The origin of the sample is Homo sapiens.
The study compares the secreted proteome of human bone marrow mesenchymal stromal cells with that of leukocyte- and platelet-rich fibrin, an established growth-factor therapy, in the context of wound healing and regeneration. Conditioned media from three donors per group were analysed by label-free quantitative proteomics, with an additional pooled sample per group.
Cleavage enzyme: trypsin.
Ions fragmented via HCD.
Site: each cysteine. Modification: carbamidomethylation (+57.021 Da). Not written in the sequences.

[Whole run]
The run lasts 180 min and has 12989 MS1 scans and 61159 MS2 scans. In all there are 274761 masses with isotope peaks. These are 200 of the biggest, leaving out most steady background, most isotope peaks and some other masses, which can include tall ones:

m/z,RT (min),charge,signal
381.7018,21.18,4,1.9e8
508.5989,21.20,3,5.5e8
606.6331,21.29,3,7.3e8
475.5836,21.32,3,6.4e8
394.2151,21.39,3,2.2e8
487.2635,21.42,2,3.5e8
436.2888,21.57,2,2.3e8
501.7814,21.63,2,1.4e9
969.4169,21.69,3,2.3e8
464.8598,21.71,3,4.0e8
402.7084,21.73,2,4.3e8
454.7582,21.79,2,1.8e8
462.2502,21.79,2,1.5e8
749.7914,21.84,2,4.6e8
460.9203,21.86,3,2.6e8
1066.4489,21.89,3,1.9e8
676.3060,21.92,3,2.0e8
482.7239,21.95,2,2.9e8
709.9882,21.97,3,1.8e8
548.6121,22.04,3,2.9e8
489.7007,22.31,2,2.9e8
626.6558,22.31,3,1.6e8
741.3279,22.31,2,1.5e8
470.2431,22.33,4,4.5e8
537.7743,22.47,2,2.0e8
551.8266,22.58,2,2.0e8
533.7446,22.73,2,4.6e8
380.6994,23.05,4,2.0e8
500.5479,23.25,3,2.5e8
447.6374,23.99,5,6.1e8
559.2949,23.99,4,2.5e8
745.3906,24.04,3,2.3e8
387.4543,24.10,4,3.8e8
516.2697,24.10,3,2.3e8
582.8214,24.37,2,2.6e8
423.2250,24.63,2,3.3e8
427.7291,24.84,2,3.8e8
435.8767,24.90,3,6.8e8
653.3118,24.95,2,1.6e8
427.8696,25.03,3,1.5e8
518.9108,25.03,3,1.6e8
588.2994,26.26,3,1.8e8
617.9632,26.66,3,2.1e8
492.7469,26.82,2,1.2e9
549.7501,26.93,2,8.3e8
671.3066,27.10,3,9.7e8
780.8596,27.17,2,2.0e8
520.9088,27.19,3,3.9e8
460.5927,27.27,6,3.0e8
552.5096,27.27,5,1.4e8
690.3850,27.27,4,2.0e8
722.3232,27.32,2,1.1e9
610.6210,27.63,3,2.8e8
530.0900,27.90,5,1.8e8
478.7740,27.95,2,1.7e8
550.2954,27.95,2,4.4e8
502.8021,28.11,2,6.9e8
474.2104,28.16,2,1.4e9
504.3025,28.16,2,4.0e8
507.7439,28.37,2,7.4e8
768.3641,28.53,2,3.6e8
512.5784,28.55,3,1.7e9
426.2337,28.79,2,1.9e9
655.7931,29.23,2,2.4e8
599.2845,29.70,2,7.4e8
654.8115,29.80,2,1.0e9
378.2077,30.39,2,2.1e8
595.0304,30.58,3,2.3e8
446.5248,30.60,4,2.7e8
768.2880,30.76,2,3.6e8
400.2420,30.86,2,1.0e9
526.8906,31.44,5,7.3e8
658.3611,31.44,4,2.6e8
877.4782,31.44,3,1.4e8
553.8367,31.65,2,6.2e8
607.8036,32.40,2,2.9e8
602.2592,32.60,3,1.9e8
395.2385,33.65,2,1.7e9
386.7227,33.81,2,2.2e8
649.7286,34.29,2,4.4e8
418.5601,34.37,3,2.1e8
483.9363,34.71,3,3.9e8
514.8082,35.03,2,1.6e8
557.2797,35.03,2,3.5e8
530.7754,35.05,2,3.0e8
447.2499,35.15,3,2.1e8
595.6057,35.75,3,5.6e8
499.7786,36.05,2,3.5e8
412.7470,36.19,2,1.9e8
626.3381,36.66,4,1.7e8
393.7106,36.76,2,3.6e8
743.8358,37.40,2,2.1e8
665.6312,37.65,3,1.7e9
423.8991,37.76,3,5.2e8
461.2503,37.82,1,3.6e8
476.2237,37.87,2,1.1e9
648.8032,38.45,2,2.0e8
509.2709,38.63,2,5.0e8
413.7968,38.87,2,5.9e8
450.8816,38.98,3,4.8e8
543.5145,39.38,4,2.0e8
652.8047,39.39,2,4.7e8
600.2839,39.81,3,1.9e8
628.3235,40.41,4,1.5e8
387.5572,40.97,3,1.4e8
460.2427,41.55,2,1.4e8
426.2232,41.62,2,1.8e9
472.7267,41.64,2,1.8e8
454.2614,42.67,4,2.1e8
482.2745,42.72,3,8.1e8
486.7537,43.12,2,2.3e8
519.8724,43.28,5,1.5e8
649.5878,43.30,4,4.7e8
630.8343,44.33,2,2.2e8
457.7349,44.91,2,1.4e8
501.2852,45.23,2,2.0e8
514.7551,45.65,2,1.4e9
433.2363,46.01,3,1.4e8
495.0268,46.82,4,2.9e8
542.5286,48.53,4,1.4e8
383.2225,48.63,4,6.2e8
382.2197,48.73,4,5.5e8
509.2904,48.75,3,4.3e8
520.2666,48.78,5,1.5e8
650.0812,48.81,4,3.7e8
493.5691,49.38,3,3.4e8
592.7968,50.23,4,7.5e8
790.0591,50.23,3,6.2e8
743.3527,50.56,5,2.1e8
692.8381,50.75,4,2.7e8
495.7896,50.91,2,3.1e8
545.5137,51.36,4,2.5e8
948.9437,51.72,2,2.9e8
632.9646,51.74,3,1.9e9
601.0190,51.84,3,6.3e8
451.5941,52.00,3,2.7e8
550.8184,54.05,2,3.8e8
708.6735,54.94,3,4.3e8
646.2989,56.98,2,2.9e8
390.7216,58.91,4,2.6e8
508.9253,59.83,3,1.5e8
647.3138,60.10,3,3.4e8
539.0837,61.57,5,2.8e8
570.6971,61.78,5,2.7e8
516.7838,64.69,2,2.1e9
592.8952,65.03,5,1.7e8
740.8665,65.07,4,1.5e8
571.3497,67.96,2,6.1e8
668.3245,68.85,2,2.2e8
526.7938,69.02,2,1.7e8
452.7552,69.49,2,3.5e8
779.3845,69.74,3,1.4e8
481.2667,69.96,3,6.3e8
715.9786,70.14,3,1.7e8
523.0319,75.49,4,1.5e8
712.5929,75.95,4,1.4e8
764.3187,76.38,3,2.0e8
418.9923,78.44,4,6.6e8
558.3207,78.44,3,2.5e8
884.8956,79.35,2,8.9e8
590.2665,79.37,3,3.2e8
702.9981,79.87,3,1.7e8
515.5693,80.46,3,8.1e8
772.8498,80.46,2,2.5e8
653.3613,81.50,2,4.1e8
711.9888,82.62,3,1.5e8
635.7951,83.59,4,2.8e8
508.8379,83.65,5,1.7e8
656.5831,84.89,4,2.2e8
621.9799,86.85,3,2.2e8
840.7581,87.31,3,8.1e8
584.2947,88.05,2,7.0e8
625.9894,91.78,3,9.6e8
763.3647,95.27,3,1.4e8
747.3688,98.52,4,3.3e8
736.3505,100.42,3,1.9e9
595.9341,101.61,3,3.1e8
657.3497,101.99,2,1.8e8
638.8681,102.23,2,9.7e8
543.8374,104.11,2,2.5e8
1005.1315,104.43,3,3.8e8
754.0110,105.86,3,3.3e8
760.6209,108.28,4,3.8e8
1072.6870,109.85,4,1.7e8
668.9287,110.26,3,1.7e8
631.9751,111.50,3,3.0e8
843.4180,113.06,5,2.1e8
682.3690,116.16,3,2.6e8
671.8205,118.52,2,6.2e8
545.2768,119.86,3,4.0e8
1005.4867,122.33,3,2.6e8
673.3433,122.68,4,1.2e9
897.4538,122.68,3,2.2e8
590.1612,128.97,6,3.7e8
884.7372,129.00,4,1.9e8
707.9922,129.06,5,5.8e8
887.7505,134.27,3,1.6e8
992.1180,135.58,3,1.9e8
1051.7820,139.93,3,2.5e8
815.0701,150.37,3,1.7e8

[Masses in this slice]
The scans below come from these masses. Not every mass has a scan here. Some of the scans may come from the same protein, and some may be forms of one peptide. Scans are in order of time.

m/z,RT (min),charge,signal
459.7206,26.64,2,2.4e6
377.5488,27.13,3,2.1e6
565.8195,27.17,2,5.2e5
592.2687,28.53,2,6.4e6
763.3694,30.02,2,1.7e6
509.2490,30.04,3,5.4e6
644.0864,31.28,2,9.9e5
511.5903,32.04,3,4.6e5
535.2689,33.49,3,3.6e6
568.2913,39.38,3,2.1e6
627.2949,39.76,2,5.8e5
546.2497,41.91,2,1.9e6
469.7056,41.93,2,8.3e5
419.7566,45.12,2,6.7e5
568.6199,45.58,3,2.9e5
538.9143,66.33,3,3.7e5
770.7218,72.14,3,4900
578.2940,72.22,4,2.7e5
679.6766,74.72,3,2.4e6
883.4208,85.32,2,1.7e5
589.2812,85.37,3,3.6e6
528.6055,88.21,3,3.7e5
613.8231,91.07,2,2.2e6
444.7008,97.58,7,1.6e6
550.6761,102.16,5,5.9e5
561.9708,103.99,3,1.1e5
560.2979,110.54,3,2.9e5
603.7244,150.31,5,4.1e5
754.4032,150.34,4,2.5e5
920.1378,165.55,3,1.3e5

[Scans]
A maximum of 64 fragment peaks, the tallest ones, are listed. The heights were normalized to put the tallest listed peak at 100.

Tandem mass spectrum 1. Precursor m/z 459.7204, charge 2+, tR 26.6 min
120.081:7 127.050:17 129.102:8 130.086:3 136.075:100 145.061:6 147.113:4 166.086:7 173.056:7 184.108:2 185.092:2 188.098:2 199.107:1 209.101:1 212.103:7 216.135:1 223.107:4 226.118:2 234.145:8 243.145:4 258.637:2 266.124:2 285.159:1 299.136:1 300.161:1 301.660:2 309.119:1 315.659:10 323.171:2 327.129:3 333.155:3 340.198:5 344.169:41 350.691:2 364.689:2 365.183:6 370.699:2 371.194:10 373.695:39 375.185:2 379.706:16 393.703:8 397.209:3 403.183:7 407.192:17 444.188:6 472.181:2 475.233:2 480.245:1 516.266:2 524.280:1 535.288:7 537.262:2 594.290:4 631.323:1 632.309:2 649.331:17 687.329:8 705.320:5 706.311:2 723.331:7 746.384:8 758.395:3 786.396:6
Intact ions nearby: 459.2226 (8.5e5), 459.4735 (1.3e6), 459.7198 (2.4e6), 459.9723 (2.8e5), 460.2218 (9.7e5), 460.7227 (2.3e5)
Annotation: 373.70: y7^2+ | 407.19: y4 | 649.33: y6 | 746.38: y7 | 120.08: imm(F) | 535.29: y5 | 166.09: y1 | 173.06: b2 | 145.06: a2 | 365.18: y7-NH3^2+ | 340.20: int(PNK) | 223.11: y2 | 327.13: int(DPN) | 632.31: y6-NH3 | 364.69: y7-H2O^2+ | 631.32: y6-H2O | 524.28: int(PNKPS)
Suggested sequence: GDPNKPSGF - 99%

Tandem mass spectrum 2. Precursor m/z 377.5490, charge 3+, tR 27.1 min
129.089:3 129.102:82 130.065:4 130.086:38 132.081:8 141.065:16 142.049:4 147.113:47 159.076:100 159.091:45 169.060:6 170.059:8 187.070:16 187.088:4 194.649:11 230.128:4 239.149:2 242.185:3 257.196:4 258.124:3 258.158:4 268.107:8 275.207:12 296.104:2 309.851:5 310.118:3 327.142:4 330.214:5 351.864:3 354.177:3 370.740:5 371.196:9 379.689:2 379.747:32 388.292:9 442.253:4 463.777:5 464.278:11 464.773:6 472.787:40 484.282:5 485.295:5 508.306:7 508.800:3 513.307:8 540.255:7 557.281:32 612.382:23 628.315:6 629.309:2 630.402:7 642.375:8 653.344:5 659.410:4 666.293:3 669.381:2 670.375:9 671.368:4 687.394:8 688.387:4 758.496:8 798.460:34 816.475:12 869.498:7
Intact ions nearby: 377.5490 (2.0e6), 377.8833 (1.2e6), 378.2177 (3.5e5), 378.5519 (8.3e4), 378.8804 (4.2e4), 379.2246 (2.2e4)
Annotation: 159.08: a2 | 129.10: y1-H2O | 147.11: y1 | 159.09: imm(W) | 472.79: y7^2+ | 130.09: y1-NH3 | 379.75: y6^2+ | 557.28: int(WVRD) | 187.07: b2 | 275.21: y2 | 194.65: y3^2+ | 464.28: y7-NH3^2+ | 388.29: y3 | 508.31: y8^2+ | 628.32: b5 | 169.06: b2-H2O | 463.78: y7-H2O^2+ | 370.74: y6-H2O^2+ | 330.21: y5^2+ | 230.13: int(AW-CO) | 442.25: int(WVR) | 257.20: y2-H2O | 242.19: int(IK) | 258.12: int(AW)
Suggested sequence: DAWVRDIKK - 99%

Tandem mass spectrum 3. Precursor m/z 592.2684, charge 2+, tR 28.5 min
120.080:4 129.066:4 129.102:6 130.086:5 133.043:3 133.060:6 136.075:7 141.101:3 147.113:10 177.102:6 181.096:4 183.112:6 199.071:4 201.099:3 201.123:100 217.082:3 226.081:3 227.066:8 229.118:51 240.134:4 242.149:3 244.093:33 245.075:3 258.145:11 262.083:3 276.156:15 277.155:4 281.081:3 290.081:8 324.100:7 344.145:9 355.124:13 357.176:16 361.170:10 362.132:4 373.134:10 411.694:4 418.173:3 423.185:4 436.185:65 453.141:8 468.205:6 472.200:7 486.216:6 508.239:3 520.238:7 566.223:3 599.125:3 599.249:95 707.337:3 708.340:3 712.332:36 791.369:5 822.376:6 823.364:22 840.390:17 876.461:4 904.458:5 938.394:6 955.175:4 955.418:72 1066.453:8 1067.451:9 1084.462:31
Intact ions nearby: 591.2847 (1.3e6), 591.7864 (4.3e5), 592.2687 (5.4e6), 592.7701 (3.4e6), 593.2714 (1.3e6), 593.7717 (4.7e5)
Annotation: 201.12: a2 | 599.25: y4 | 955.42: y7 | 436.19: y3 | 229.12: b2 | 712.33: y5 | 244.09: int(DQ) | 1084.46: y8 | 823.36: y6-NH3 | 840.39: y6 | 357.18: int(DQI) | 276.16: y2 | 355.12: int(EDQ-H2O) | 258.15: y2-H2O | 373.13: int(EDQ) | 147.11: y1 | 344.15: b3 | 1067.45: y8-H2O isotope | 1066.45: y8-H2O | 227.07: int(ED-H2O) | 453.14: int(YCE) | 290.08: int(CE) | 324.10: int(YC) | 136.08: imm(Y) | 520.24: int(DQIY) | 472.20: b4 | 486.22: int(EDQI) | 129.10: y1-H2O | 938.39: y7-NH3 | 822.38: y6-H2O | 130.09: y1-NH3 | 277.16: int(IY) | 411.69: y6-H2O^2+ | 418.17: y3-H2O | 245.08: int(ED) | 217.08: int(ED-CO) | 133.04: imm(C(cam)) | 242.15: int(QI) | 262.08: int(CE-CO)
Suggested sequence: VEDQIYCEK - 99%

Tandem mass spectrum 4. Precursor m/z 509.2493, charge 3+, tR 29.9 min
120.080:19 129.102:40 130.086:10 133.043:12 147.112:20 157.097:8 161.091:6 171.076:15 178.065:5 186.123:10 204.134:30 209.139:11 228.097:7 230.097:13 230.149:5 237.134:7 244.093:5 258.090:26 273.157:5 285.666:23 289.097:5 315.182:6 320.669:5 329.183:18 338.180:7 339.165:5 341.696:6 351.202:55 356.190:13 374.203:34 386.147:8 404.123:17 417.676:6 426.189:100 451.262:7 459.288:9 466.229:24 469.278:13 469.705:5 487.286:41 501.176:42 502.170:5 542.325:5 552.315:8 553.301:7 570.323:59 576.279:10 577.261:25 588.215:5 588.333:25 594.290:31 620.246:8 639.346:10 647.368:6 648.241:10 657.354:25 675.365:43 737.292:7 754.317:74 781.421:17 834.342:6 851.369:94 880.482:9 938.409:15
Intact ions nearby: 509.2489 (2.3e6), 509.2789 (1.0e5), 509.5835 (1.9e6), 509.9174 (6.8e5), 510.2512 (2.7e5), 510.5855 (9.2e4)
Annotation: 426.19: y7^2+ | 851.37: y7 | 754.32: y6 | 570.32: b6-H2O | 351.20: y3 | 675.37: b7 | 501.18: int(PCQD) | 487.29: b5 | 129.10: y1-H2O | 374.20: b4 | 594.29: y5 | 204.13: y2 | 258.09: int(PC) | 577.26: y5-NH3 | 588.33: b6 | 657.35: b7-H2O | 466.23: y4 | 285.67: b6-H2O^2+ | 147.11: y1 | 120.08: imm(F) | 329.18: b7-H2O^2+ | 404.12: int(CQD) | 938.41: y8 | 469.28: b5-H2O | 356.19: b4-H2O | 230.10: int(PC-CO) | 133.04: imm(C(cam)) | 130.09: y1-NH3 | 648.24: int(PCQDF) | 186.12: b2 | 576.28: y5-H2O | 386.15: int(PCQ) | 737.29: y6-NH3 | 417.68: y7-NH3^2+ | 834.34: y7-NH3 | 647.37: a7 | 244.09: int(QD) | 469.71: y8^2+ | 273.16: b3 | 289.10: int(CQ)
Suggested sequence: KGSTLTSPCQDFGK - 99%

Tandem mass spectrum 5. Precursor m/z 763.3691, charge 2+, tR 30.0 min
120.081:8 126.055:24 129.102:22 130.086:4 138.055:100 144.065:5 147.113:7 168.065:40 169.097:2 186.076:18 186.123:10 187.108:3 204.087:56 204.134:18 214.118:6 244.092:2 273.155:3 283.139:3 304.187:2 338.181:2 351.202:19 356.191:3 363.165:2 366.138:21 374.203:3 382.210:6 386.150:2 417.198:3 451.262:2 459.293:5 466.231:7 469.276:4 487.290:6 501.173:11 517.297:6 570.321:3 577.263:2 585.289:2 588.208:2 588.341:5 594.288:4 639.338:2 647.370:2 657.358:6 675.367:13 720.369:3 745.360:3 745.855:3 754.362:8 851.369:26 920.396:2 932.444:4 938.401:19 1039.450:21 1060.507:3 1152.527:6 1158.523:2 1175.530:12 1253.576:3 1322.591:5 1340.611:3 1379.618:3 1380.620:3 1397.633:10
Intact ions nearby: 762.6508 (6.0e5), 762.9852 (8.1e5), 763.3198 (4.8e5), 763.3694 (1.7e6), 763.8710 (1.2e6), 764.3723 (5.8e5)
Same neutral mass as scan 4, in a different charge state and at about the same time. The peaks in common include scan 4's b7, y1, y2, y3, y4, y5, y7 and y8.
Annotation: 851.37: y7 | 129.10: y1-H2O | 1039.45: y9 | 351.20: y3 | 938.40: y8 | 204.13: y2 | 675.37: b7 | 1175.53: b11 | 501.17: int(PCQD) | 1397.63: y13 | 186.12: b2 | 120.08: imm(F) | 754.36: precursor-H2O^2+ | 466.23: y4 | 147.11: y1 | 1152.53: y10 | 487.29: b5 | 657.36: b7-H2O | 459.29: a5 | 588.34: b6 | 1322.59: b12 | 130.09: y1-NH3 | 594.29: y5 | 932.44: b9 | 469.28: b5-H2O | 1253.58: y11 | 187.11: y2-NH3 | 273.16: b3 | 1340.61: y12 | 570.32: b6-H2O | 374.20: b4 | 1380.62: y13-NH3 | 1379.62: b13 | 356.19: b4-H2O | 1060.51: b10 | 338.18: b7^2+ | 386.15: int(PCQ) | 577.26: y5-NH3 | 169.10: b2-NH3 | 920.40: y8-H2O | 244.09: int(QD) | 647.37: a7
Suggested sequence: KGSTLTSPCQDFGK - 99%

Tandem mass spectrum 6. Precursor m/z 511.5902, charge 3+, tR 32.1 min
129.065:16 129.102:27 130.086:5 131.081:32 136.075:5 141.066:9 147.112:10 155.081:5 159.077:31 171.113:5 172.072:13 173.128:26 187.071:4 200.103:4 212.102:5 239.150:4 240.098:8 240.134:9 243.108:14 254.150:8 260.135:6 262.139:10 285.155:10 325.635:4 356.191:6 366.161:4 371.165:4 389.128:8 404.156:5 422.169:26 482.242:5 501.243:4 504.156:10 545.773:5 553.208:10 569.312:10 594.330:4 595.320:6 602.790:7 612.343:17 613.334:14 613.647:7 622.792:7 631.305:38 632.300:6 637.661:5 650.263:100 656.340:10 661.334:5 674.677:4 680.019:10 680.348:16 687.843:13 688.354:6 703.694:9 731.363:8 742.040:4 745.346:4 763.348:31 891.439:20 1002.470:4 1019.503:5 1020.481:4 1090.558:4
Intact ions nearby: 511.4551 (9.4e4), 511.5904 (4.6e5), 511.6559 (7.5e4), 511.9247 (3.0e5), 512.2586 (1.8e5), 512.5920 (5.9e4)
Annotation: 650.26: y5 | 631.31: y11^2+ | 131.08: a2 | 763.35: y6 | 159.08: b2 | 129.10: y1-H2O | 422.17: y3 | 891.44: y7 | 243.11: int(GNA) | 687.84: y12^2+ | 172.07: int(GN) | 262.14: y2 | 504.16: int(PMCD) | 553.21: y4 | 147.11: y1 | 285.16: int(IGN) | 141.07: b2-H2O | 731.36: y13^2+ | 389.13: int(PMC) | 254.15: b3-H2O | 622.79: y11-NH3^2+ | 602.79: y10^2+ | 356.19: int(IGNA) | 171.11: int(IG) | 130.09: y1-NH3 | 404.16: y3-H2O | 1019.50: y8 | 545.77: y9^2+ | 371.17: int(GNAQ) | 200.10: int(AQ) | 745.35: y6-H2O | 1002.47: y8-NH3 | 325.64: y5^2+ | 501.24: y8-H2O^2+
Suggested sequence: ASIGNAQKLPMCDK - 99%

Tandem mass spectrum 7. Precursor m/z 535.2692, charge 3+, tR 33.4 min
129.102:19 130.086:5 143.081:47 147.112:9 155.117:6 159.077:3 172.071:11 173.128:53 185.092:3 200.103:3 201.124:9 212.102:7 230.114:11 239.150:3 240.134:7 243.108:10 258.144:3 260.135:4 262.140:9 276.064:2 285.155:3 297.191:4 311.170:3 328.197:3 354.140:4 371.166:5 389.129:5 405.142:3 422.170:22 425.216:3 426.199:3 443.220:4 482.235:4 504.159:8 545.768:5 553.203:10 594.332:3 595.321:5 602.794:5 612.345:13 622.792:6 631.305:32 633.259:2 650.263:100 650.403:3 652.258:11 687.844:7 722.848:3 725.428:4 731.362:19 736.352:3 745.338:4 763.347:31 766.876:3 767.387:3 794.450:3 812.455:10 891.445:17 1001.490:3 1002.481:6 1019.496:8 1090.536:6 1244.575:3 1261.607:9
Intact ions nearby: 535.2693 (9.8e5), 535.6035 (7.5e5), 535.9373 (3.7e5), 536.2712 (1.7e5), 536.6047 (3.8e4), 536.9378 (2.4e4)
Compared with scan 6, this peptide measures about 71.04 Da heavier. Recurring here: scan 6's y6, y7, y8, y9^2+, y10^2+, y11^2+, y12^2+ and y13^2+. Shifted by that mass: scan 6's b2 to 230.11 (b3 here).
Annotation: 650.26: y5 | 173.13: int(SI-CO) | 143.08: b2 | 631.31: y11^2+ | 763.35: y6 | 422.17: y3 | 129.10: y1-H2O | 731.36: y13^2+ | 891.45: y7 | 172.07: int(GN) | 230.11: b3 | 553.20: y4 | 243.11: int(GNA) | 1261.61: y11 | 262.14: y2 | 147.11: y1 | 201.12: int(SI) | 1019.50: y8 | 504.16: int(PMCD) | 687.84: y12^2+ | 240.13: int(SIG-H2O) | 212.10: b3-H2O | 1002.48: y8-NH3 | 622.79: y11-NH3^2+ | 1090.54: y9 | 602.79: y10^2+ | 545.77: y9^2+ | 130.09: y1-NH3 | 371.17: int(GNAQ) | 389.13: int(PMC) | 745.34: y6-H2O | 258.14: int(SIG) | 766.88: y14^2+ | 159.08: int(AS) | 328.20: int(AQK) | 200.10: int(AQ) | 285.16: int(IGN) | 1001.49: y8-H2O | 1244.58: y11-NH3 | 405.14: y3-NH3 | 722.85: y13-NH3^2+ | 276.06: int(CD)
Suggested sequence: AASIGNAQKLPMCDK - 99%

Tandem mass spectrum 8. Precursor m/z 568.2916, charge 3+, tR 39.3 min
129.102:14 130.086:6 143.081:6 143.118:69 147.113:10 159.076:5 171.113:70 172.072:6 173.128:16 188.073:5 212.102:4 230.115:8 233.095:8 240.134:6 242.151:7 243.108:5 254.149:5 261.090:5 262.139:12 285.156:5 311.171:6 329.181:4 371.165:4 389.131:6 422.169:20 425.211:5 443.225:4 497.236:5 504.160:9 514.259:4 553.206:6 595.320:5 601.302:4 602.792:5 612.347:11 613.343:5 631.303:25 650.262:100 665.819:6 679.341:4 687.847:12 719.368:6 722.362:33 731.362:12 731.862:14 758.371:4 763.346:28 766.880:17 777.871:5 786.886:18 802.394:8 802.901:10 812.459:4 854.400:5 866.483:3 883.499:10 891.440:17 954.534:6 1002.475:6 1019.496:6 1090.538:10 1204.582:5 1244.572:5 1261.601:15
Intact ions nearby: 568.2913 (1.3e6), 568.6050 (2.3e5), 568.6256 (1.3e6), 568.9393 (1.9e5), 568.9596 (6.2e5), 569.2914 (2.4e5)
Compared with scan 7, the neutral mass is about 99.07 Da heavier. The peaks in common include scan 7's y8, y9, y10^2+, y11, y11^2+, y12^2+, y13^2+ and y14^2+. Shifted by that mass: that scan's b2 to 242.15 (b3 here), b3 to 329.18 (b4 here).
Annotation: 650.26: y5 | 171.11: b2 | 143.12: a2 | 722.36: y13-H2O^2+ | 763.35: y6 | 631.30: y11^2+ | 422.17: y3 | 766.88: y14^2+ | 891.44: y7 | 1261.60: y11 | 129.10: y1-H2O | 731.86: y13^2+ isotope | 687.85: y12^2+ | 731.36: y13^2+ | 262.14: y2 | 147.11: y1 | 802.90: y15^2+ isotope | 1090.54: y9 | 504.16: int(PMCD) | 230.12: int(AAS) | 802.39: y15^2+ | 242.15: b3 | 311.17: b4-H2O | 130.09: y1-NH3 | 389.13: int(PMC) | 1019.50: y8 | 553.21: y4 | 143.08: int(AA) | 1002.48: y8-NH3 | 172.07: int(GN) | 595.32: b7-H2O | 243.11: int(GNA) | 1244.57: y11-NH3 | 602.79: y10^2+ | 1204.58: y10 | 159.08: int(AS) | 285.16: int(IGN) | 371.17: int(GNAQ) | 329.18: b4 | 212.10: int(AAS-H2O) | 758.37: y14-NH3^2+
Suggested sequence: VAASIGNAQKLPMCDK - 99%

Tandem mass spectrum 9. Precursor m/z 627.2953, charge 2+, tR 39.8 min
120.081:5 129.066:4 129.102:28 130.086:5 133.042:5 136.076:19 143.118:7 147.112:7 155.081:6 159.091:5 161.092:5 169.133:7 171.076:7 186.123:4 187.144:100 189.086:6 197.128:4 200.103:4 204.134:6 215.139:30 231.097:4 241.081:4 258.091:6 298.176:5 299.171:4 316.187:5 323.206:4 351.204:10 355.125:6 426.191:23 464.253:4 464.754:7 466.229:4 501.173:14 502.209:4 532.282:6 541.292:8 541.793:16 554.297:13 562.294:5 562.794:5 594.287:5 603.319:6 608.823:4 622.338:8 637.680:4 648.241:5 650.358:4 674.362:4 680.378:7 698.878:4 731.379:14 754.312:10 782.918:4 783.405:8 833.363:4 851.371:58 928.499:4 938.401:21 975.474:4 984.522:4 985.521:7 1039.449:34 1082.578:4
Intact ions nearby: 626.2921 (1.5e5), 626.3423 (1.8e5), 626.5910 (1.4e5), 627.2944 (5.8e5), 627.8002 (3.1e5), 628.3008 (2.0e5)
Compared with scan 5, the neutral mass is about 272.15 Da lighter. Shared peaks include that scan's y1, y2, y3, y4, y5, y7, y8 and y9. Shifted by that mass: that scan's b5 to 215.14 (b2 here), b6 to 316.19 (b3 here).
Annotation: 187.14: a2 | 851.37: y7 | 1039.45: y9 | 215.14: b2 | 129.10: y1-H2O | 426.19: y7^2+ | 938.40: y8 | 501.17: int(PCQD) | 351.20: y3 | 754.31: y6 | 147.11: y1 | 171.08: int(TS-H2O) | 204.13: y2 | 189.09: int(TS) | 258.09: int(PC) | 120.08: imm(F) | 161.09: int(TS-CO) | 298.18: b3-H2O | 594.29: y5 | 130.09: y1-NH3 | 316.19: b3 | 133.04: imm(C(cam)) | 648.24: int(PCQDF) | 186.12: y2-H2O | 466.23: y4 | 833.36: y7-H2O | 197.13: b2-H2O
Suggested sequence: TLTSPCQDFGK - 99%

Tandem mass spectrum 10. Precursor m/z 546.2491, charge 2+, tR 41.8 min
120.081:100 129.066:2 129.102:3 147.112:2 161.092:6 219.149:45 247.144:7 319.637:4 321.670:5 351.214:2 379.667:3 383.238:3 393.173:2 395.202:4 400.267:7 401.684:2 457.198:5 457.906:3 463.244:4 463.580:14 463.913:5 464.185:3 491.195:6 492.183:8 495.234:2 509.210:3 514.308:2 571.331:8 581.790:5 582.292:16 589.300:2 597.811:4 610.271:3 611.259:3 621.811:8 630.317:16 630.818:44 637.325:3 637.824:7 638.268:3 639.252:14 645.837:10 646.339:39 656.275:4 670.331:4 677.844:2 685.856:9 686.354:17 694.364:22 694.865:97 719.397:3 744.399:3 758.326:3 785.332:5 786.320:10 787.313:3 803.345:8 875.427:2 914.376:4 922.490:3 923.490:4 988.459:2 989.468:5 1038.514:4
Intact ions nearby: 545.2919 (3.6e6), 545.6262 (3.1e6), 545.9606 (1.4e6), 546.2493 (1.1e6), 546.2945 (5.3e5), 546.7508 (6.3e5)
Annotation: 120.08: imm(F) | 639.25: b5-NH3 | 786.32: b6-NH3 | 492.18: b4-NH3 | 803.35: b6 | 161.09: y2 | 491.20: b4-H2O | 785.33: b6-H2O | 457.20: b7-H2O^2+ | 656.28: b5 | 319.64: b5-H2O^2+ | 914.38: b7-NH3 | 638.27: b5-H2O | 509.21: b4 | 393.17: b6-H2O^2+
Suggested sequence: QQDHFFQAA - 99%

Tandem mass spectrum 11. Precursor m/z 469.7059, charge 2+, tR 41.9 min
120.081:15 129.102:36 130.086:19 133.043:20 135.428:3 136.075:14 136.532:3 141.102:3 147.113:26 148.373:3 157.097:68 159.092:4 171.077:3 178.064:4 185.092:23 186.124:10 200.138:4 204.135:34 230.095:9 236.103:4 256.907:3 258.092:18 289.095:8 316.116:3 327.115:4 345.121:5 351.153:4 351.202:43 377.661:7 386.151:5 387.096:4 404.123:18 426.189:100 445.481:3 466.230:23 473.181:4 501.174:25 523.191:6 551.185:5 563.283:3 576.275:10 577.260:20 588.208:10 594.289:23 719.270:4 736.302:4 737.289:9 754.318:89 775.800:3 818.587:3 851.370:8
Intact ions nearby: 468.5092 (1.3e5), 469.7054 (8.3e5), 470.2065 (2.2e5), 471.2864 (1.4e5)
Relative to scan 9, this peptide measures about 315.18 Da lighter. Recurring here: scan 9's y1, y2, y3, y4, y5, y6, y7 and y7^2+.
Annotation: 426.19: y7^2+ | 754.32: y6 | 157.10: a2 | 351.20: y3 | 129.10: y1-H2O | 204.14: y2 | 147.11: y1 | 501.17: int(PCQD) | 466.23: y4 | 185.09: b2 | 594.29: y5 | 577.26: y5-NH3 | 133.04: imm(C(cam)) | 130.09: y1-NH3 | 404.12: int(CQD) | 258.09: int(PC) | 120.08: imm(F) | 186.12: y2-H2O | 588.21: b5 | 576.28: y5-H2O | 230.10: int(PC-CO) | 737.29: y6-NH3 | 851.37: y7 | 289.10: int(CQ) | 377.66: y6^2+ | 345.12: b3 | 386.15: int(PCQ) | 736.30: y6-H2O | 327.12: b3-H2O | 473.18: b4
Suggested sequence: SPCQDFGK - 99%

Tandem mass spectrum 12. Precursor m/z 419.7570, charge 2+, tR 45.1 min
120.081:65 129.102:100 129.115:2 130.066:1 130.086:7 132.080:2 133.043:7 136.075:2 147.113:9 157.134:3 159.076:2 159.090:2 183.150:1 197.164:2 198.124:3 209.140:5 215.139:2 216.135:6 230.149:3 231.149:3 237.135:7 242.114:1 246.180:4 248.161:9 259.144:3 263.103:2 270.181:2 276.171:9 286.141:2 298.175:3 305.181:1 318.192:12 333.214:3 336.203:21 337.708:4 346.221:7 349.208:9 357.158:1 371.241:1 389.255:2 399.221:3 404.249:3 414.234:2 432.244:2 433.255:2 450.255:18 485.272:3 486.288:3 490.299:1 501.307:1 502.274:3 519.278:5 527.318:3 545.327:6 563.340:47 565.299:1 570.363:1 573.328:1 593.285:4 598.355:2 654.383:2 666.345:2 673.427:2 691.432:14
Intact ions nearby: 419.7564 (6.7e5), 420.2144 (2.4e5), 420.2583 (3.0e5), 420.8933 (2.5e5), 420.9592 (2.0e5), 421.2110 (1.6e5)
Annotation: 129.10: y1-H2O | 120.08: imm(F) | 563.34: y5 | 450.26: y4 | 691.43: y6 | 276.17: b2 | 349.21: y3 | 147.11: y1 | 248.16: y2 | 346.22: y6^2+ | 130.09: y1-NH3 | 545.33: y5-H2O | 337.71: y6-NH3^2+ | 259.14: b2-NH3 | 230.15: y2-H2O | 389.26: b3 | 215.14: int(IT) | 432.24: y4-H2O | 673.43: y6-H2O | 371.24: b3-H2O | 490.30: b4
Suggested sequence: FKITTTK - 99%

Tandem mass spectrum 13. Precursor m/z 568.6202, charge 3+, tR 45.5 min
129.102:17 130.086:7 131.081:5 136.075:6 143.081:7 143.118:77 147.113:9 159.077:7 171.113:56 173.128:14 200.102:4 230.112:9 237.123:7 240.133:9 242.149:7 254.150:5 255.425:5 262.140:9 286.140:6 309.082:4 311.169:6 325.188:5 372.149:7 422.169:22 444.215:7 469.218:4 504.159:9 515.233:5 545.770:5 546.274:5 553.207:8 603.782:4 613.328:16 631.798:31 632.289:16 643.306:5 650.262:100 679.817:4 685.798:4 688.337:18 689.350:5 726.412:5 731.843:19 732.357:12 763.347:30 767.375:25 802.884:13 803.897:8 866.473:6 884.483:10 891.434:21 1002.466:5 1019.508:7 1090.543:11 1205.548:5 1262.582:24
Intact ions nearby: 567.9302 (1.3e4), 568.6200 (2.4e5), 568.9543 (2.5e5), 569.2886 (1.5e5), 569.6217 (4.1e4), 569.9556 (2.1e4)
Compared with scan 8, this peptide measures about 0.99 Da heavier. Recurring here: that scan's y2, y3, y4, y5, y6, y7, y8 and y9. Shifted by that mass, divided by the ion's charge: that scan's y10 to 1205.55, y11 to 1262.58, y11^2+ to 631.80, y12^2+ to 688.34, y13^2+ to 731.84.
Annotation: 650.26: y5 | 143.12: a2 | 171.11: b2 | 631.80: y11^2+ | 763.35: y6 | 767.38: y14^2+ | 1262.58: y11 | 422.17: y3 | 891.43: y7 | 731.84: y13^2+ | 688.34: y12^2+ | 129.10: y1-H2O | 802.88: y15^2+ | 1090.54: y9 | 262.14: y2 | 147.11: y1 | 504.16: int(PMCD) | 230.11: int(AAS) | 553.21: y4 | 159.08: int(AS) | 143.08: int(AA) | 372.15: int(GN[Deamidated]AQ) | 1019.51: y8 | 130.09: y1-NH3 | 242.15: b3 | 286.14: int(IGN[Deamidated]) | 311.17: b4-H2O | 1002.47: y8-NH3 | 546.27: y9^2+ isotope | 1205.55: y10 | 545.77: y9^2+ | 131.08: int(AS-CO) | 200.10: int(AQ) | 679.82: y12-NH3^2+
Suggested sequence: VAASIGN[Deamidated]AQKLPMCDK - 95%

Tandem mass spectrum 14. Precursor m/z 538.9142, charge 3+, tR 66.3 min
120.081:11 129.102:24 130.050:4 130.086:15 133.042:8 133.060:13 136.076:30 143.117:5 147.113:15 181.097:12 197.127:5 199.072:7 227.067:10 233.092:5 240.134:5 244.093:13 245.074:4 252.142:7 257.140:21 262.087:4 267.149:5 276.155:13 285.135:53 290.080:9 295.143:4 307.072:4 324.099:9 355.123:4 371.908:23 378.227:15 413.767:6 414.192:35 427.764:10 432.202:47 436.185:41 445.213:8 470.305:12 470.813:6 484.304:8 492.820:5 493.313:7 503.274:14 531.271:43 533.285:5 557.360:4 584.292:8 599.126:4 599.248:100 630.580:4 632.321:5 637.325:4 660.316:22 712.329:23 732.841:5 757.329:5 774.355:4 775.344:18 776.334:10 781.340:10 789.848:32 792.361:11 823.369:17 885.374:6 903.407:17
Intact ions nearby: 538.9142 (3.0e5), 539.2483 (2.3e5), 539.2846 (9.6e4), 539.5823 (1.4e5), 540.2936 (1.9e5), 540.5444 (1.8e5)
Against scan 3, the neutral mass is about 431.20 Da heavier. Shared peaks include scan 3's y1, y2, y3, y4 and y5. Moved by the same mass: scan 3's b2 to 660.32 (b5 here), b3 to 775.34 (b6 here), b4 to 903.41 (b7 here).
Annotation: 599.25: y4 | 285.14: b2 | 432.20: b3 | 531.27: b4 | 436.19: y3 | 414.19: b3-H2O | 136.08: imm(Y) | 129.10: y1-H2O | 712.33: y5 | 660.32: b5 | 257.14: a2 | 775.34: b6 | 823.37: y6-NH3 | 903.41: b7 | 130.09: y1-NH3 | 147.11: y1 | 503.27: a4 | 244.09: int(DQ) | 276.16: y2 | 120.08: imm(F) | 227.07: int(ED-H2O) | 324.10: int(YC) | 290.08: int(CE) | 133.04: imm(C(cam)) | 757.33: b6-H2O | 632.32: a5 | 267.15: int(FF-CO) | 262.09: int(CE-CO) | 295.14: int(FF) | 245.07: int(ED)
Suggested sequence: HFFVEDQIYCEK - 99%

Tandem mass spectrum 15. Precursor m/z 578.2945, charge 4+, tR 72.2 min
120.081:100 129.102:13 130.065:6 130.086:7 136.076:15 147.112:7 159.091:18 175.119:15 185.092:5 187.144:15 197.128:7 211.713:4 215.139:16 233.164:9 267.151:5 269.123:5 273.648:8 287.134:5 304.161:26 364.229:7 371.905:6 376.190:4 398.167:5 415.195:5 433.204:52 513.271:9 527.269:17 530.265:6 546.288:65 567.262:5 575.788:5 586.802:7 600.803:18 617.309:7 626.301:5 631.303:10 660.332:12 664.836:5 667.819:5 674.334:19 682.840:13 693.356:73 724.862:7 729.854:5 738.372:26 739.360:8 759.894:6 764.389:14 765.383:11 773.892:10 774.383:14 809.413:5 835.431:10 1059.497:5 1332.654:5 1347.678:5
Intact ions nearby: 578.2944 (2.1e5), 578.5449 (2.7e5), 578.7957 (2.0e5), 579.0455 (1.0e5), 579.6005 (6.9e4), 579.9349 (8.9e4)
Annotation: 120.08: imm(F) | 693.36: y5 | 546.29: y4 | 433.20: y3 | 738.37: b12^2+ | 304.16: y2 | 674.33: b11^2+ | 600.80: b10^2+ | 527.27: b9^2+ | 215.14: b2 | 175.12: y1 | 187.14: a2 | 764.39: y6 | 835.43: y7 | 773.89: b13^2+ | 273.65: y4^2+ | 197.13: b2-H2O | 415.20: y3-H2O | 1347.68: b11 | 729.85: b12-NH3^2+ | 809.41: b14^2+ | 287.13: y2-NH3
Suggested sequence: ITTTKQQDHFFQAAFLEER - 99%

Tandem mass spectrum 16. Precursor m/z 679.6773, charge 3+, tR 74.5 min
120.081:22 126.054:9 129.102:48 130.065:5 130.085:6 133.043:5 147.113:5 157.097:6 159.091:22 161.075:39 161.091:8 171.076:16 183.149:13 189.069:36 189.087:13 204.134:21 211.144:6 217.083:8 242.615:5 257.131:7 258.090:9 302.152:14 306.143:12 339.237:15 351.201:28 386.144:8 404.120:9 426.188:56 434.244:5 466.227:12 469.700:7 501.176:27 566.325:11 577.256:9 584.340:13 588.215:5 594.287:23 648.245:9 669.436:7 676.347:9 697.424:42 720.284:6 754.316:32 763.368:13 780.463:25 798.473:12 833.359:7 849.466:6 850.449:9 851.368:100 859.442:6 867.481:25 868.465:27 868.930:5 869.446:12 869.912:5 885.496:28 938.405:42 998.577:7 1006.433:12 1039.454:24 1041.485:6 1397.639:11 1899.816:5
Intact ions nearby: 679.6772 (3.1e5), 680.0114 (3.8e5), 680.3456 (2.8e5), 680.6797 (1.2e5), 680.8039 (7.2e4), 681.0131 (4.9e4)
Relative to scan 4, this peptide measures about 511.28 Da heavier. Shared peaks include scan 4's y3, y4, y5, y6, y7, y7^2+, y8 and y8^2+. Shifted by that mass: that scan's b4 to 885.50 (b9 here), b5 to 998.58 (b10 here).
Annotation: 851.37: y7 | 426.19: y7^2+ | 129.10: y1-H2O | 938.41: y8 | 161.08: a2 | 189.07: b2 | 754.32: y6 | 885.50: b9 | 351.20: y3 | 501.18: int(PCQD) | 868.47: b9-NH3 | 867.48: b9-H2O | 1039.45: y9 | 594.29: y5 | 120.08: imm(F) | 204.13: y2 | 171.08: int(ST-H2O) | 339.24: int(PLK) | 302.15: b3 | 763.37: y14^2+ | 183.15: int(IP-CO) | 189.09: int(ST) | 584.34: int(PLKGST) | 466.23: y4 | 1397.64: y13 | 404.12: int(CQD) | 648.25: int(PCQDF) | 577.26: y5-NH3 | 258.09: int(PC) | 161.09: int(ST-CO) | 469.70: y8^2+ | 833.36: y7-H2O | 998.58: b10 | 211.14: int(IP) | 130.09: y1-NH3 | 859.44: y16-H2O^2+ | 147.11: y1 | 434.24: b9-H2O^2+ | 133.04: imm(C(cam))
Suggested sequence: GMIPLKGSTLTSPCQDFGK - 99%

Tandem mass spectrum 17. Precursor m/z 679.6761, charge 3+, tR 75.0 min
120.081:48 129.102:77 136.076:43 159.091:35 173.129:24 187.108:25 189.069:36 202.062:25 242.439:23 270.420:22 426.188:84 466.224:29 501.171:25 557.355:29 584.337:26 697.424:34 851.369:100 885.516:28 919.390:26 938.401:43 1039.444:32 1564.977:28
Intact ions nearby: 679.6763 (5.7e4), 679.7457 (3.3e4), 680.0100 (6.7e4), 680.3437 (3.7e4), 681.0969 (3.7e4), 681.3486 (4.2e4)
The same precursor as scan 16. Shared peaks include that scan's b2, y4, y7, y7^2+, y8 and y9.
Annotation: 851.37: y7 | 426.19: y7^2+ | 129.10: y1-H2O | 120.08: imm(F) | 938.40: y8 | 189.07: b2 | 1039.44: y9 | 466.22: y4 | 584.34: int(PLKGST) | 501.17: int(PCQD) | 187.11: y2-NH3
Suggested sequence: GMIPLKGSTLTSPCQDFGK - 90%

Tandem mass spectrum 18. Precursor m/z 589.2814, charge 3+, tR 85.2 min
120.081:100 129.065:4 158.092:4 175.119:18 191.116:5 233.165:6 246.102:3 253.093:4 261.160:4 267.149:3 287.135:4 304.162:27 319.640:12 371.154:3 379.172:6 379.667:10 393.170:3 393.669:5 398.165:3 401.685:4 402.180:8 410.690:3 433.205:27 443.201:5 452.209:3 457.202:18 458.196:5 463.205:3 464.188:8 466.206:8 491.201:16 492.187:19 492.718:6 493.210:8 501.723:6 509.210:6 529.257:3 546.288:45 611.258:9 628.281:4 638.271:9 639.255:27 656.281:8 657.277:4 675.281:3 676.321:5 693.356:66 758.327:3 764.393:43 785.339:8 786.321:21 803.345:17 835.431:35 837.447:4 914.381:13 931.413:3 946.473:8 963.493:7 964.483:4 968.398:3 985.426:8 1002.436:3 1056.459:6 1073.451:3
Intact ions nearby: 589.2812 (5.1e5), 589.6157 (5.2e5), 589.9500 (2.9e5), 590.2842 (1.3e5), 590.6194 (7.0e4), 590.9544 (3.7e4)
Compared with scan 15, the neutral mass is about 544.33 Da lighter. Shared peaks include scan 15's y1, y2, y3, y4, y5, y6 and y7. Shifted by that mass, divided by the ion's charge: that scan's b11 to 803.35 (b6 here), b11^2+ to 402.18 (b6^2+ here), b12^2+ to 466.21 (b7^2+ here), b13^2+ to 501.72 (b8^2+ here).
Annotation: 120.08: imm(F) | 693.36: y5 | 546.29: y4 | 764.39: y6 | 835.43: y7 | 304.16: y2 | 639.26: b5-NH3 | 433.21: y3 | 786.32: b6-NH3 | 492.19: b4-NH3 | 175.12: y1 | 457.20: b7-H2O^2+ | 803.35: b6 | 491.20: b4-H2O | 914.38: b7-NH3 | 319.64: b5-H2O^2+ | 638.27: b5-H2O | 493.21: b8-NH3^2+ | 402.18: b6^2+ | 946.47: y8-NH3 | 466.21: b7^2+ | 656.28: b5 | 785.34: b6-H2O | 985.43: b8-NH3 | 963.49: y8 | 1056.46: b9-NH3 | 233.17: int(FL-CO) | 509.21: b4 | 492.72: b8-H2O^2+ | 501.72: b8^2+ | 393.67: b6-NH3^2+ | 158.09: y1-NH3 | 261.16: int(FL) | 287.14: y2-NH3 | 253.09: int(DH) | 628.28: a5 | 1002.44: b8 | 931.41: b7 | 529.26: y4-NH3 | 393.17: b6-H2O^2+ | 246.10: b4-H2O^2+
Suggested sequence: QQDHFFQAAFLEER - 99%

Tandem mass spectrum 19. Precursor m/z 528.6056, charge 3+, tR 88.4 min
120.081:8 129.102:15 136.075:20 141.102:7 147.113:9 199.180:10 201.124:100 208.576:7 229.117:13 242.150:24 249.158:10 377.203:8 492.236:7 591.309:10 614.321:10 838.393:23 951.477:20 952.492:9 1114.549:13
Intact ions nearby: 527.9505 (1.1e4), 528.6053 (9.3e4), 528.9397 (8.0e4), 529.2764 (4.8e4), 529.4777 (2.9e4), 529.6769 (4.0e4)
Annotation: 201.12: a2 | 242.15: int(LGA) | 838.39: y7 | 951.48: y8 | 136.08: imm(Y) | 129.10: y1-H2O | 229.12: b2 | 1114.55: y9 | 614.32: y10^2+ | 147.11: y1 | 377.20: y3 | 492.24: y4
Suggested sequence: DLGALYLSMKDTEK - 99%

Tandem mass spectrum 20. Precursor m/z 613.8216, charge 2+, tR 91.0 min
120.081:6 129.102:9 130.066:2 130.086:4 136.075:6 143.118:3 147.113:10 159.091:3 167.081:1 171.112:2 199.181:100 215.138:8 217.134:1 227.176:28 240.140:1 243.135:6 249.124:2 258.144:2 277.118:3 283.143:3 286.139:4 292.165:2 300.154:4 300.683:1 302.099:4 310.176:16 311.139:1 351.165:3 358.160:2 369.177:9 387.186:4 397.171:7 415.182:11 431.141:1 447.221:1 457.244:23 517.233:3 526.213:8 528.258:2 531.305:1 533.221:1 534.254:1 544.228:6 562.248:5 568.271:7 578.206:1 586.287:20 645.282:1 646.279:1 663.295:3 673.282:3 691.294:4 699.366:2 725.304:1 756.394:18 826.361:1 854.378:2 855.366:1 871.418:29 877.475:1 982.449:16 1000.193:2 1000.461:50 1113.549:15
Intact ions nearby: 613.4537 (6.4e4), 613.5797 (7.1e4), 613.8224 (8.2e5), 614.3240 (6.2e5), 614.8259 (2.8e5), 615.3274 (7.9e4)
Annotation: 199.18: a2 | 1000.46: y8 | 871.42: y7 | 227.18: b2 | 457.24: y3 | 586.29: y4 | 756.39: y6 | 982.45: y8-H2O | 310.18: y2 | 1113.55: y9 | 415.18: int(LEDG) | 147.11: y1 | 129.10: y1-H2O | 215.14: int(LE-CO) | 568.27: y4-H2O | 136.08: imm(Y) | 243.14: int(LE) | 120.08: imm(F) | 286.14: int(DGI) | 302.10: int(EDG) | 300.15: int(GIE) | 130.09: y1-NH3 | 277.12: int(EF) | 143.12: int(GI-CO) | 283.14: int(FY-CO) | 171.11: int(GI) | 358.16: int(LED) | 292.17: y2-H2O | 699.37: y5 | 249.12: int(EF-CO) | 311.14: int(FY) | 447.22: int(GIEF)
Suggested sequence: LLEDGIEFYK - 99%

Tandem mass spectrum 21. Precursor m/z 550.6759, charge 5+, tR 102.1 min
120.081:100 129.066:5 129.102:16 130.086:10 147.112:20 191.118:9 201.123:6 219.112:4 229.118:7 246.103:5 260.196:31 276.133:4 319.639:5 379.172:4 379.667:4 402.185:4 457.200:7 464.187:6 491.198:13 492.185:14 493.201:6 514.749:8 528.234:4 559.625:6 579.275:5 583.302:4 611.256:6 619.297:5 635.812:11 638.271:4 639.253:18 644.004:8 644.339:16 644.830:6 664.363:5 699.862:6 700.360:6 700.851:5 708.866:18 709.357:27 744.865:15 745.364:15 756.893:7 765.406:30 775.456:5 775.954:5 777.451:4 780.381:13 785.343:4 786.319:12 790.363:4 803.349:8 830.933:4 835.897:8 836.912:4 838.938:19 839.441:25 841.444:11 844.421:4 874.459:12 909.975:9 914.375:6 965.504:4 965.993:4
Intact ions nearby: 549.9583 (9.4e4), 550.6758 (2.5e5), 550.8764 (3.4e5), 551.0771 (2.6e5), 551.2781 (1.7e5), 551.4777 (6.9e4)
Annotation: 120.08: imm(F) | 260.20: y2 | 765.41: y12^2+ | 839.44: y13^2+ isotope | 147.11: y1 | 838.94: y13^2+ | 708.87: y11^2+ | 639.25: b5-NH3 | 129.10: y1-H2O | 644.34: y10^2+ | 492.19: b4-NH3 | 491.20: b4-H2O | 874.46: y14^2+ | 786.32: b6-NH3 | 130.09: y1-NH3 | 191.12: int(AF-CO) | 909.98: y15^2+ | 803.35: b6 | 229.12: int(DI) | 457.20: b7-H2O^2+ | 756.89: y12-NH3^2+ | 700.36: y11-H2O^2+ isotope | 559.63: y13^3+ | 201.12: int(DI-CO) | 699.86: y11-H2O^2+ | 914.38: b7-NH3 | 319.64: b5-H2O^2+ | 246.10: b4-H2O^2+ | 276.13: int(FQ) | 219.11: int(AF) | 583.30: y14^3+ | 638.27: b5-H2O | 785.34: b6-H2O | 528.23: b9-H2O^2+
Suggested sequence: QQDHFFQAAFLEERDAWVRDIK - 90%

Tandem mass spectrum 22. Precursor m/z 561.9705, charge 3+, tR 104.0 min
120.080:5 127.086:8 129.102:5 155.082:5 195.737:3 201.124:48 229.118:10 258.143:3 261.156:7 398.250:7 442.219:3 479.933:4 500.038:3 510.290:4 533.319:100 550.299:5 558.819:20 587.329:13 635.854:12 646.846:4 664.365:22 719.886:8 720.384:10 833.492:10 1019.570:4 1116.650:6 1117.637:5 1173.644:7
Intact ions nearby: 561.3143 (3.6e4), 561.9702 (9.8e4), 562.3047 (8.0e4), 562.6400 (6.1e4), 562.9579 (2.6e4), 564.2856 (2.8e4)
Annotation: 201.12: a2 | 664.37: y13^2+ | 558.82: y10^2+ | 587.33: y11^2+ | 635.85: y12^2+ | 833.49: y8 | 720.38: y14-NH3^2+ isotope | 229.12: b2 | 719.89: y14-NH3^2+ | 127.09: int(GP-CO) | 261.16: y3 | 1173.64: y11 | 1116.65: y10 | 155.08: int(GP) | 129.10: y1-H2O | 550.30: y10-NH3^2+ | 120.08: imm(F) | 1019.57: y9 | 510.29: y9^2+
Suggested sequence: DLQGPGPWGFRLVGGK - 99%

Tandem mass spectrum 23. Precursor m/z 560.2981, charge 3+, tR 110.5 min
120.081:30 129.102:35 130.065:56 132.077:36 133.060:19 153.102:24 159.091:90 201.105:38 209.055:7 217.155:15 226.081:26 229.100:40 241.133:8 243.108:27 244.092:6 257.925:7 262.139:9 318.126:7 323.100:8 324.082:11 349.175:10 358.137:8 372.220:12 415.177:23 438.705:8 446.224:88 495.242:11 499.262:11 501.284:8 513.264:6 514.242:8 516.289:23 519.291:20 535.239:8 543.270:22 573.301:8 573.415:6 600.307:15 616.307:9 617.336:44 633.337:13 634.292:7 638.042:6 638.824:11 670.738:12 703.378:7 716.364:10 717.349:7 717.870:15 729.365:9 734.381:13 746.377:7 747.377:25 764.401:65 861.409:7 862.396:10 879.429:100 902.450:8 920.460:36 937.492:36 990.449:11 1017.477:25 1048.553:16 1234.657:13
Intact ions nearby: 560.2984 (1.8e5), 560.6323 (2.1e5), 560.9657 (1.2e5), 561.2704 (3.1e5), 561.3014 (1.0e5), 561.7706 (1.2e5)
Annotation: 159.09: imm(W) | 920.46: b8 | 120.08: imm(F) | 747.38: y12^2+ | 415.18: int(PMW) | 543.27: int(WKPM) | 519.29: b5 | 1048.55: b9 | 217.16: y2 | 734.38: b7 | 633.34: b6 | 372.22: b4 | 638.82: b11^2+ | 716.36: b7-H2O | 616.31: b6-NH3 | 514.24: int(PMWV) | 902.45: b8-H2O | 501.28: b5-H2O | 573.30: b10^2+ | 717.35: b7-NH3
Suggested sequence: KGSVFNTWKPMWVV - 99%

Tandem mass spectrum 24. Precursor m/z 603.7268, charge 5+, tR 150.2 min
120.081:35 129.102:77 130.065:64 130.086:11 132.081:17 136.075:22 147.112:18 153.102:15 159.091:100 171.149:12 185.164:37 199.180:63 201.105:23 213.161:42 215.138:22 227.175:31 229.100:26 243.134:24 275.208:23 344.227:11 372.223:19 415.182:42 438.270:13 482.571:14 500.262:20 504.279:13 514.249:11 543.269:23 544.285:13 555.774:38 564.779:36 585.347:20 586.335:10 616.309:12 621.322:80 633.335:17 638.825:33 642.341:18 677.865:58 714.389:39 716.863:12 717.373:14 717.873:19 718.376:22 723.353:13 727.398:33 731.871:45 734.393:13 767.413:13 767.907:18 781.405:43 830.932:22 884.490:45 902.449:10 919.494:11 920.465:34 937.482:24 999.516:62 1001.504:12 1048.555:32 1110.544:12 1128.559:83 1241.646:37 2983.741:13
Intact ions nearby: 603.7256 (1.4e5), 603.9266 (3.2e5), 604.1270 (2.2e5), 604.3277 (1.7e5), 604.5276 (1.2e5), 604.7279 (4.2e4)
Relative to scan 23, this peptide measures about 1335.73 Da heavier. Shared peaks include that scan's b4, b6, b7, b8, b9 and b11^2+.
Annotation: 159.09: imm(W) | 1128.56: y9 | 621.32: y10^2+ | 129.10: y1-H2O | 199.18: int(LL-CO) | 999.52: y8 | 677.87: y11^2+ | 731.87: b12^2+ | 884.49: y7 | 781.41: b13^2+ | 213.16: int(VL) | 415.18: int(PMW) | 714.39: y5 | 555.77: y9-H2O^2+ | 185.16: int(VL-CO) | 1241.65: y10 | 564.78: y9^2+ | 120.08: imm(F) | 920.47: b8 | 727.40: y12^2+ | 638.83: b11^2+ | 1048.56: b9 | 227.18: int(LL) | 229.10: int(PM) | 243.13: int(LE) | 275.21: y2 | 201.11: int(PM-CO) | 830.93: b14^2+ | 215.14: int(LE-CO) | 136.08: imm(Y) | 500.26: y8^2+ | 585.35: y4 | 372.22: b4 | 147.11: y1 | 633.34: b6 | 723.35: b12-NH3^2+ | 438.27: y3 | 734.39: b7 | 616.31: b6-NH3 | 1110.54: y9-H2O | 130.09: y1-NH3 | 514.25: int(PMWV) | 344.23: a4 | 902.45: b8-H2O
Suggested sequence: KGSVFNTWKPMWVVLLEDGIEFYKK - 99%

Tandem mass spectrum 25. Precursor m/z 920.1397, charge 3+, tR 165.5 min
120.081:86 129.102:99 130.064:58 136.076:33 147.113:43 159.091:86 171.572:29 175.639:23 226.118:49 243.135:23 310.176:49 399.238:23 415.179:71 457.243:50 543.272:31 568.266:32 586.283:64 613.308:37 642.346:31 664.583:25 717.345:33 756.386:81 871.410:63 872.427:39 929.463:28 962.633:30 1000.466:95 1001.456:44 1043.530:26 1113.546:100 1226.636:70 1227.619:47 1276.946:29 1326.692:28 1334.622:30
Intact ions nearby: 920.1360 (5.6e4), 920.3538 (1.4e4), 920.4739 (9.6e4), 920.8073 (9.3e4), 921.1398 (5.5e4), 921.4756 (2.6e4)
Against scan 20, the neutral mass is about 1531.77 Da heavier. Recurring here: scan 20's y1, y2, y3, y4, y6, y7, y8 and y9.
Annotation: 1113.55: y9 | 129.10: y1-H2O | 1000.47: y8 | 120.08: imm(F) | 159.09: imm(W) | 756.39: y6 | 415.18: int(PMW) | 1226.64: y10 | 586.28: y4 | 871.41: y7 | 457.24: y3 | 310.18: y2 | 226.12: b3-H2O | 147.11: y1 | 136.08: imm(Y) | 717.35: b12^2+ | 568.27: y4-H2O | 543.27: int(WKPM) | 1334.62: b11 | 243.14: int(LE)
Suggested sequence: GSVFNTWKPMWVVLLEDGIEFYK - 99%

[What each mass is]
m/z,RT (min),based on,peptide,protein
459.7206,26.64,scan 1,GDPNKPSGF,PDLIM1
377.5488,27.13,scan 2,DAWVRDIKK,PLEK
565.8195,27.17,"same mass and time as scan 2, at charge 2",DAWVRDIKK,PLEK
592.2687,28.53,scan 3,VEDQIYCEK,PDLIM1
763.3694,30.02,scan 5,KGSTLTSPCQDFGK,PLEK
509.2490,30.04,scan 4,KGSTLTSPCQDFGK,PLEK
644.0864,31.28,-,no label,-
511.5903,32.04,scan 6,ASIGNAQKLPMCDK,PDLIM1
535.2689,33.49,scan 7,AASIGNAQKLPMCDK,PDLIM1
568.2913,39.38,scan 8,VAASIGNAQKLPMCDK,PDLIM1
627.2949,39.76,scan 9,TLTSPCQDFGK,PLEK
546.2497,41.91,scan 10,QQDHFFQAA,PLEK
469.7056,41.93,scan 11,SPCQDFGK,PLEK
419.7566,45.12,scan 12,FKITTTK,PLEK
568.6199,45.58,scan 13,VAASIGN[Deamidated]AQKLPMCDK,PDLIM1
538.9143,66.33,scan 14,HFFVEDQIYCEK,PDLIM1
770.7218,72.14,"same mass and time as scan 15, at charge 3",ITTTKQQDHFFQAAFLEER,PLEK
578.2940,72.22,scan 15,ITTTKQQDHFFQAAFLEER,PLEK
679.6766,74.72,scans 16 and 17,GMIPLKGSTLTSPCQDFGK,PLEK
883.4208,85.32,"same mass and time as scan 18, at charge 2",QQDHFFQAAFLEER,PLEK
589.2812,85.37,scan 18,QQDHFFQAAFLEER,PLEK
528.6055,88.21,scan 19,DLGALYLSMKDTEK,PLEK
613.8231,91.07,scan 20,LLEDGIEFYK,PLEK
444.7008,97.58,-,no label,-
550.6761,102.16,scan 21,QQDHFFQAAFLEERDAWVRDIK,PLEK
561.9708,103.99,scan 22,DLQGPGPWGFRLVGGK,PDLIM1
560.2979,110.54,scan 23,KGSVFNTWKPMWVV,PLEK
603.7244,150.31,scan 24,KGSVFNTWKPMWVVLLEDGIEFYKK,PLEK
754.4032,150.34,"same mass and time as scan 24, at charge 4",KGSVFNTWKPMWVVLLEDGIEFYKK,PLEK
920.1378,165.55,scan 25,GSVFNTWKPMWVVLLEDGIEFYK,PLEK

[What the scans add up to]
- Scans 1, 3, 6, 7, 8, 13, 14 and 22: 7 peptides of PDZ and LIM domain protein 1 (PDLIM1, O00151). These scans cover residues 7-22, 229-237, 247-262 and 298-309 of its 329 residues.
- Scans 2, 4, 5, 9, 10, 11, 12, 15, 16, 17, 18, 19, 20, 21, 23, 24 and 25: 15 peptides of Pleckstrin (PLEK, P08567). These scans cover residues 14-38, 46-64, 69-98 and 125-138 of its 350 residues.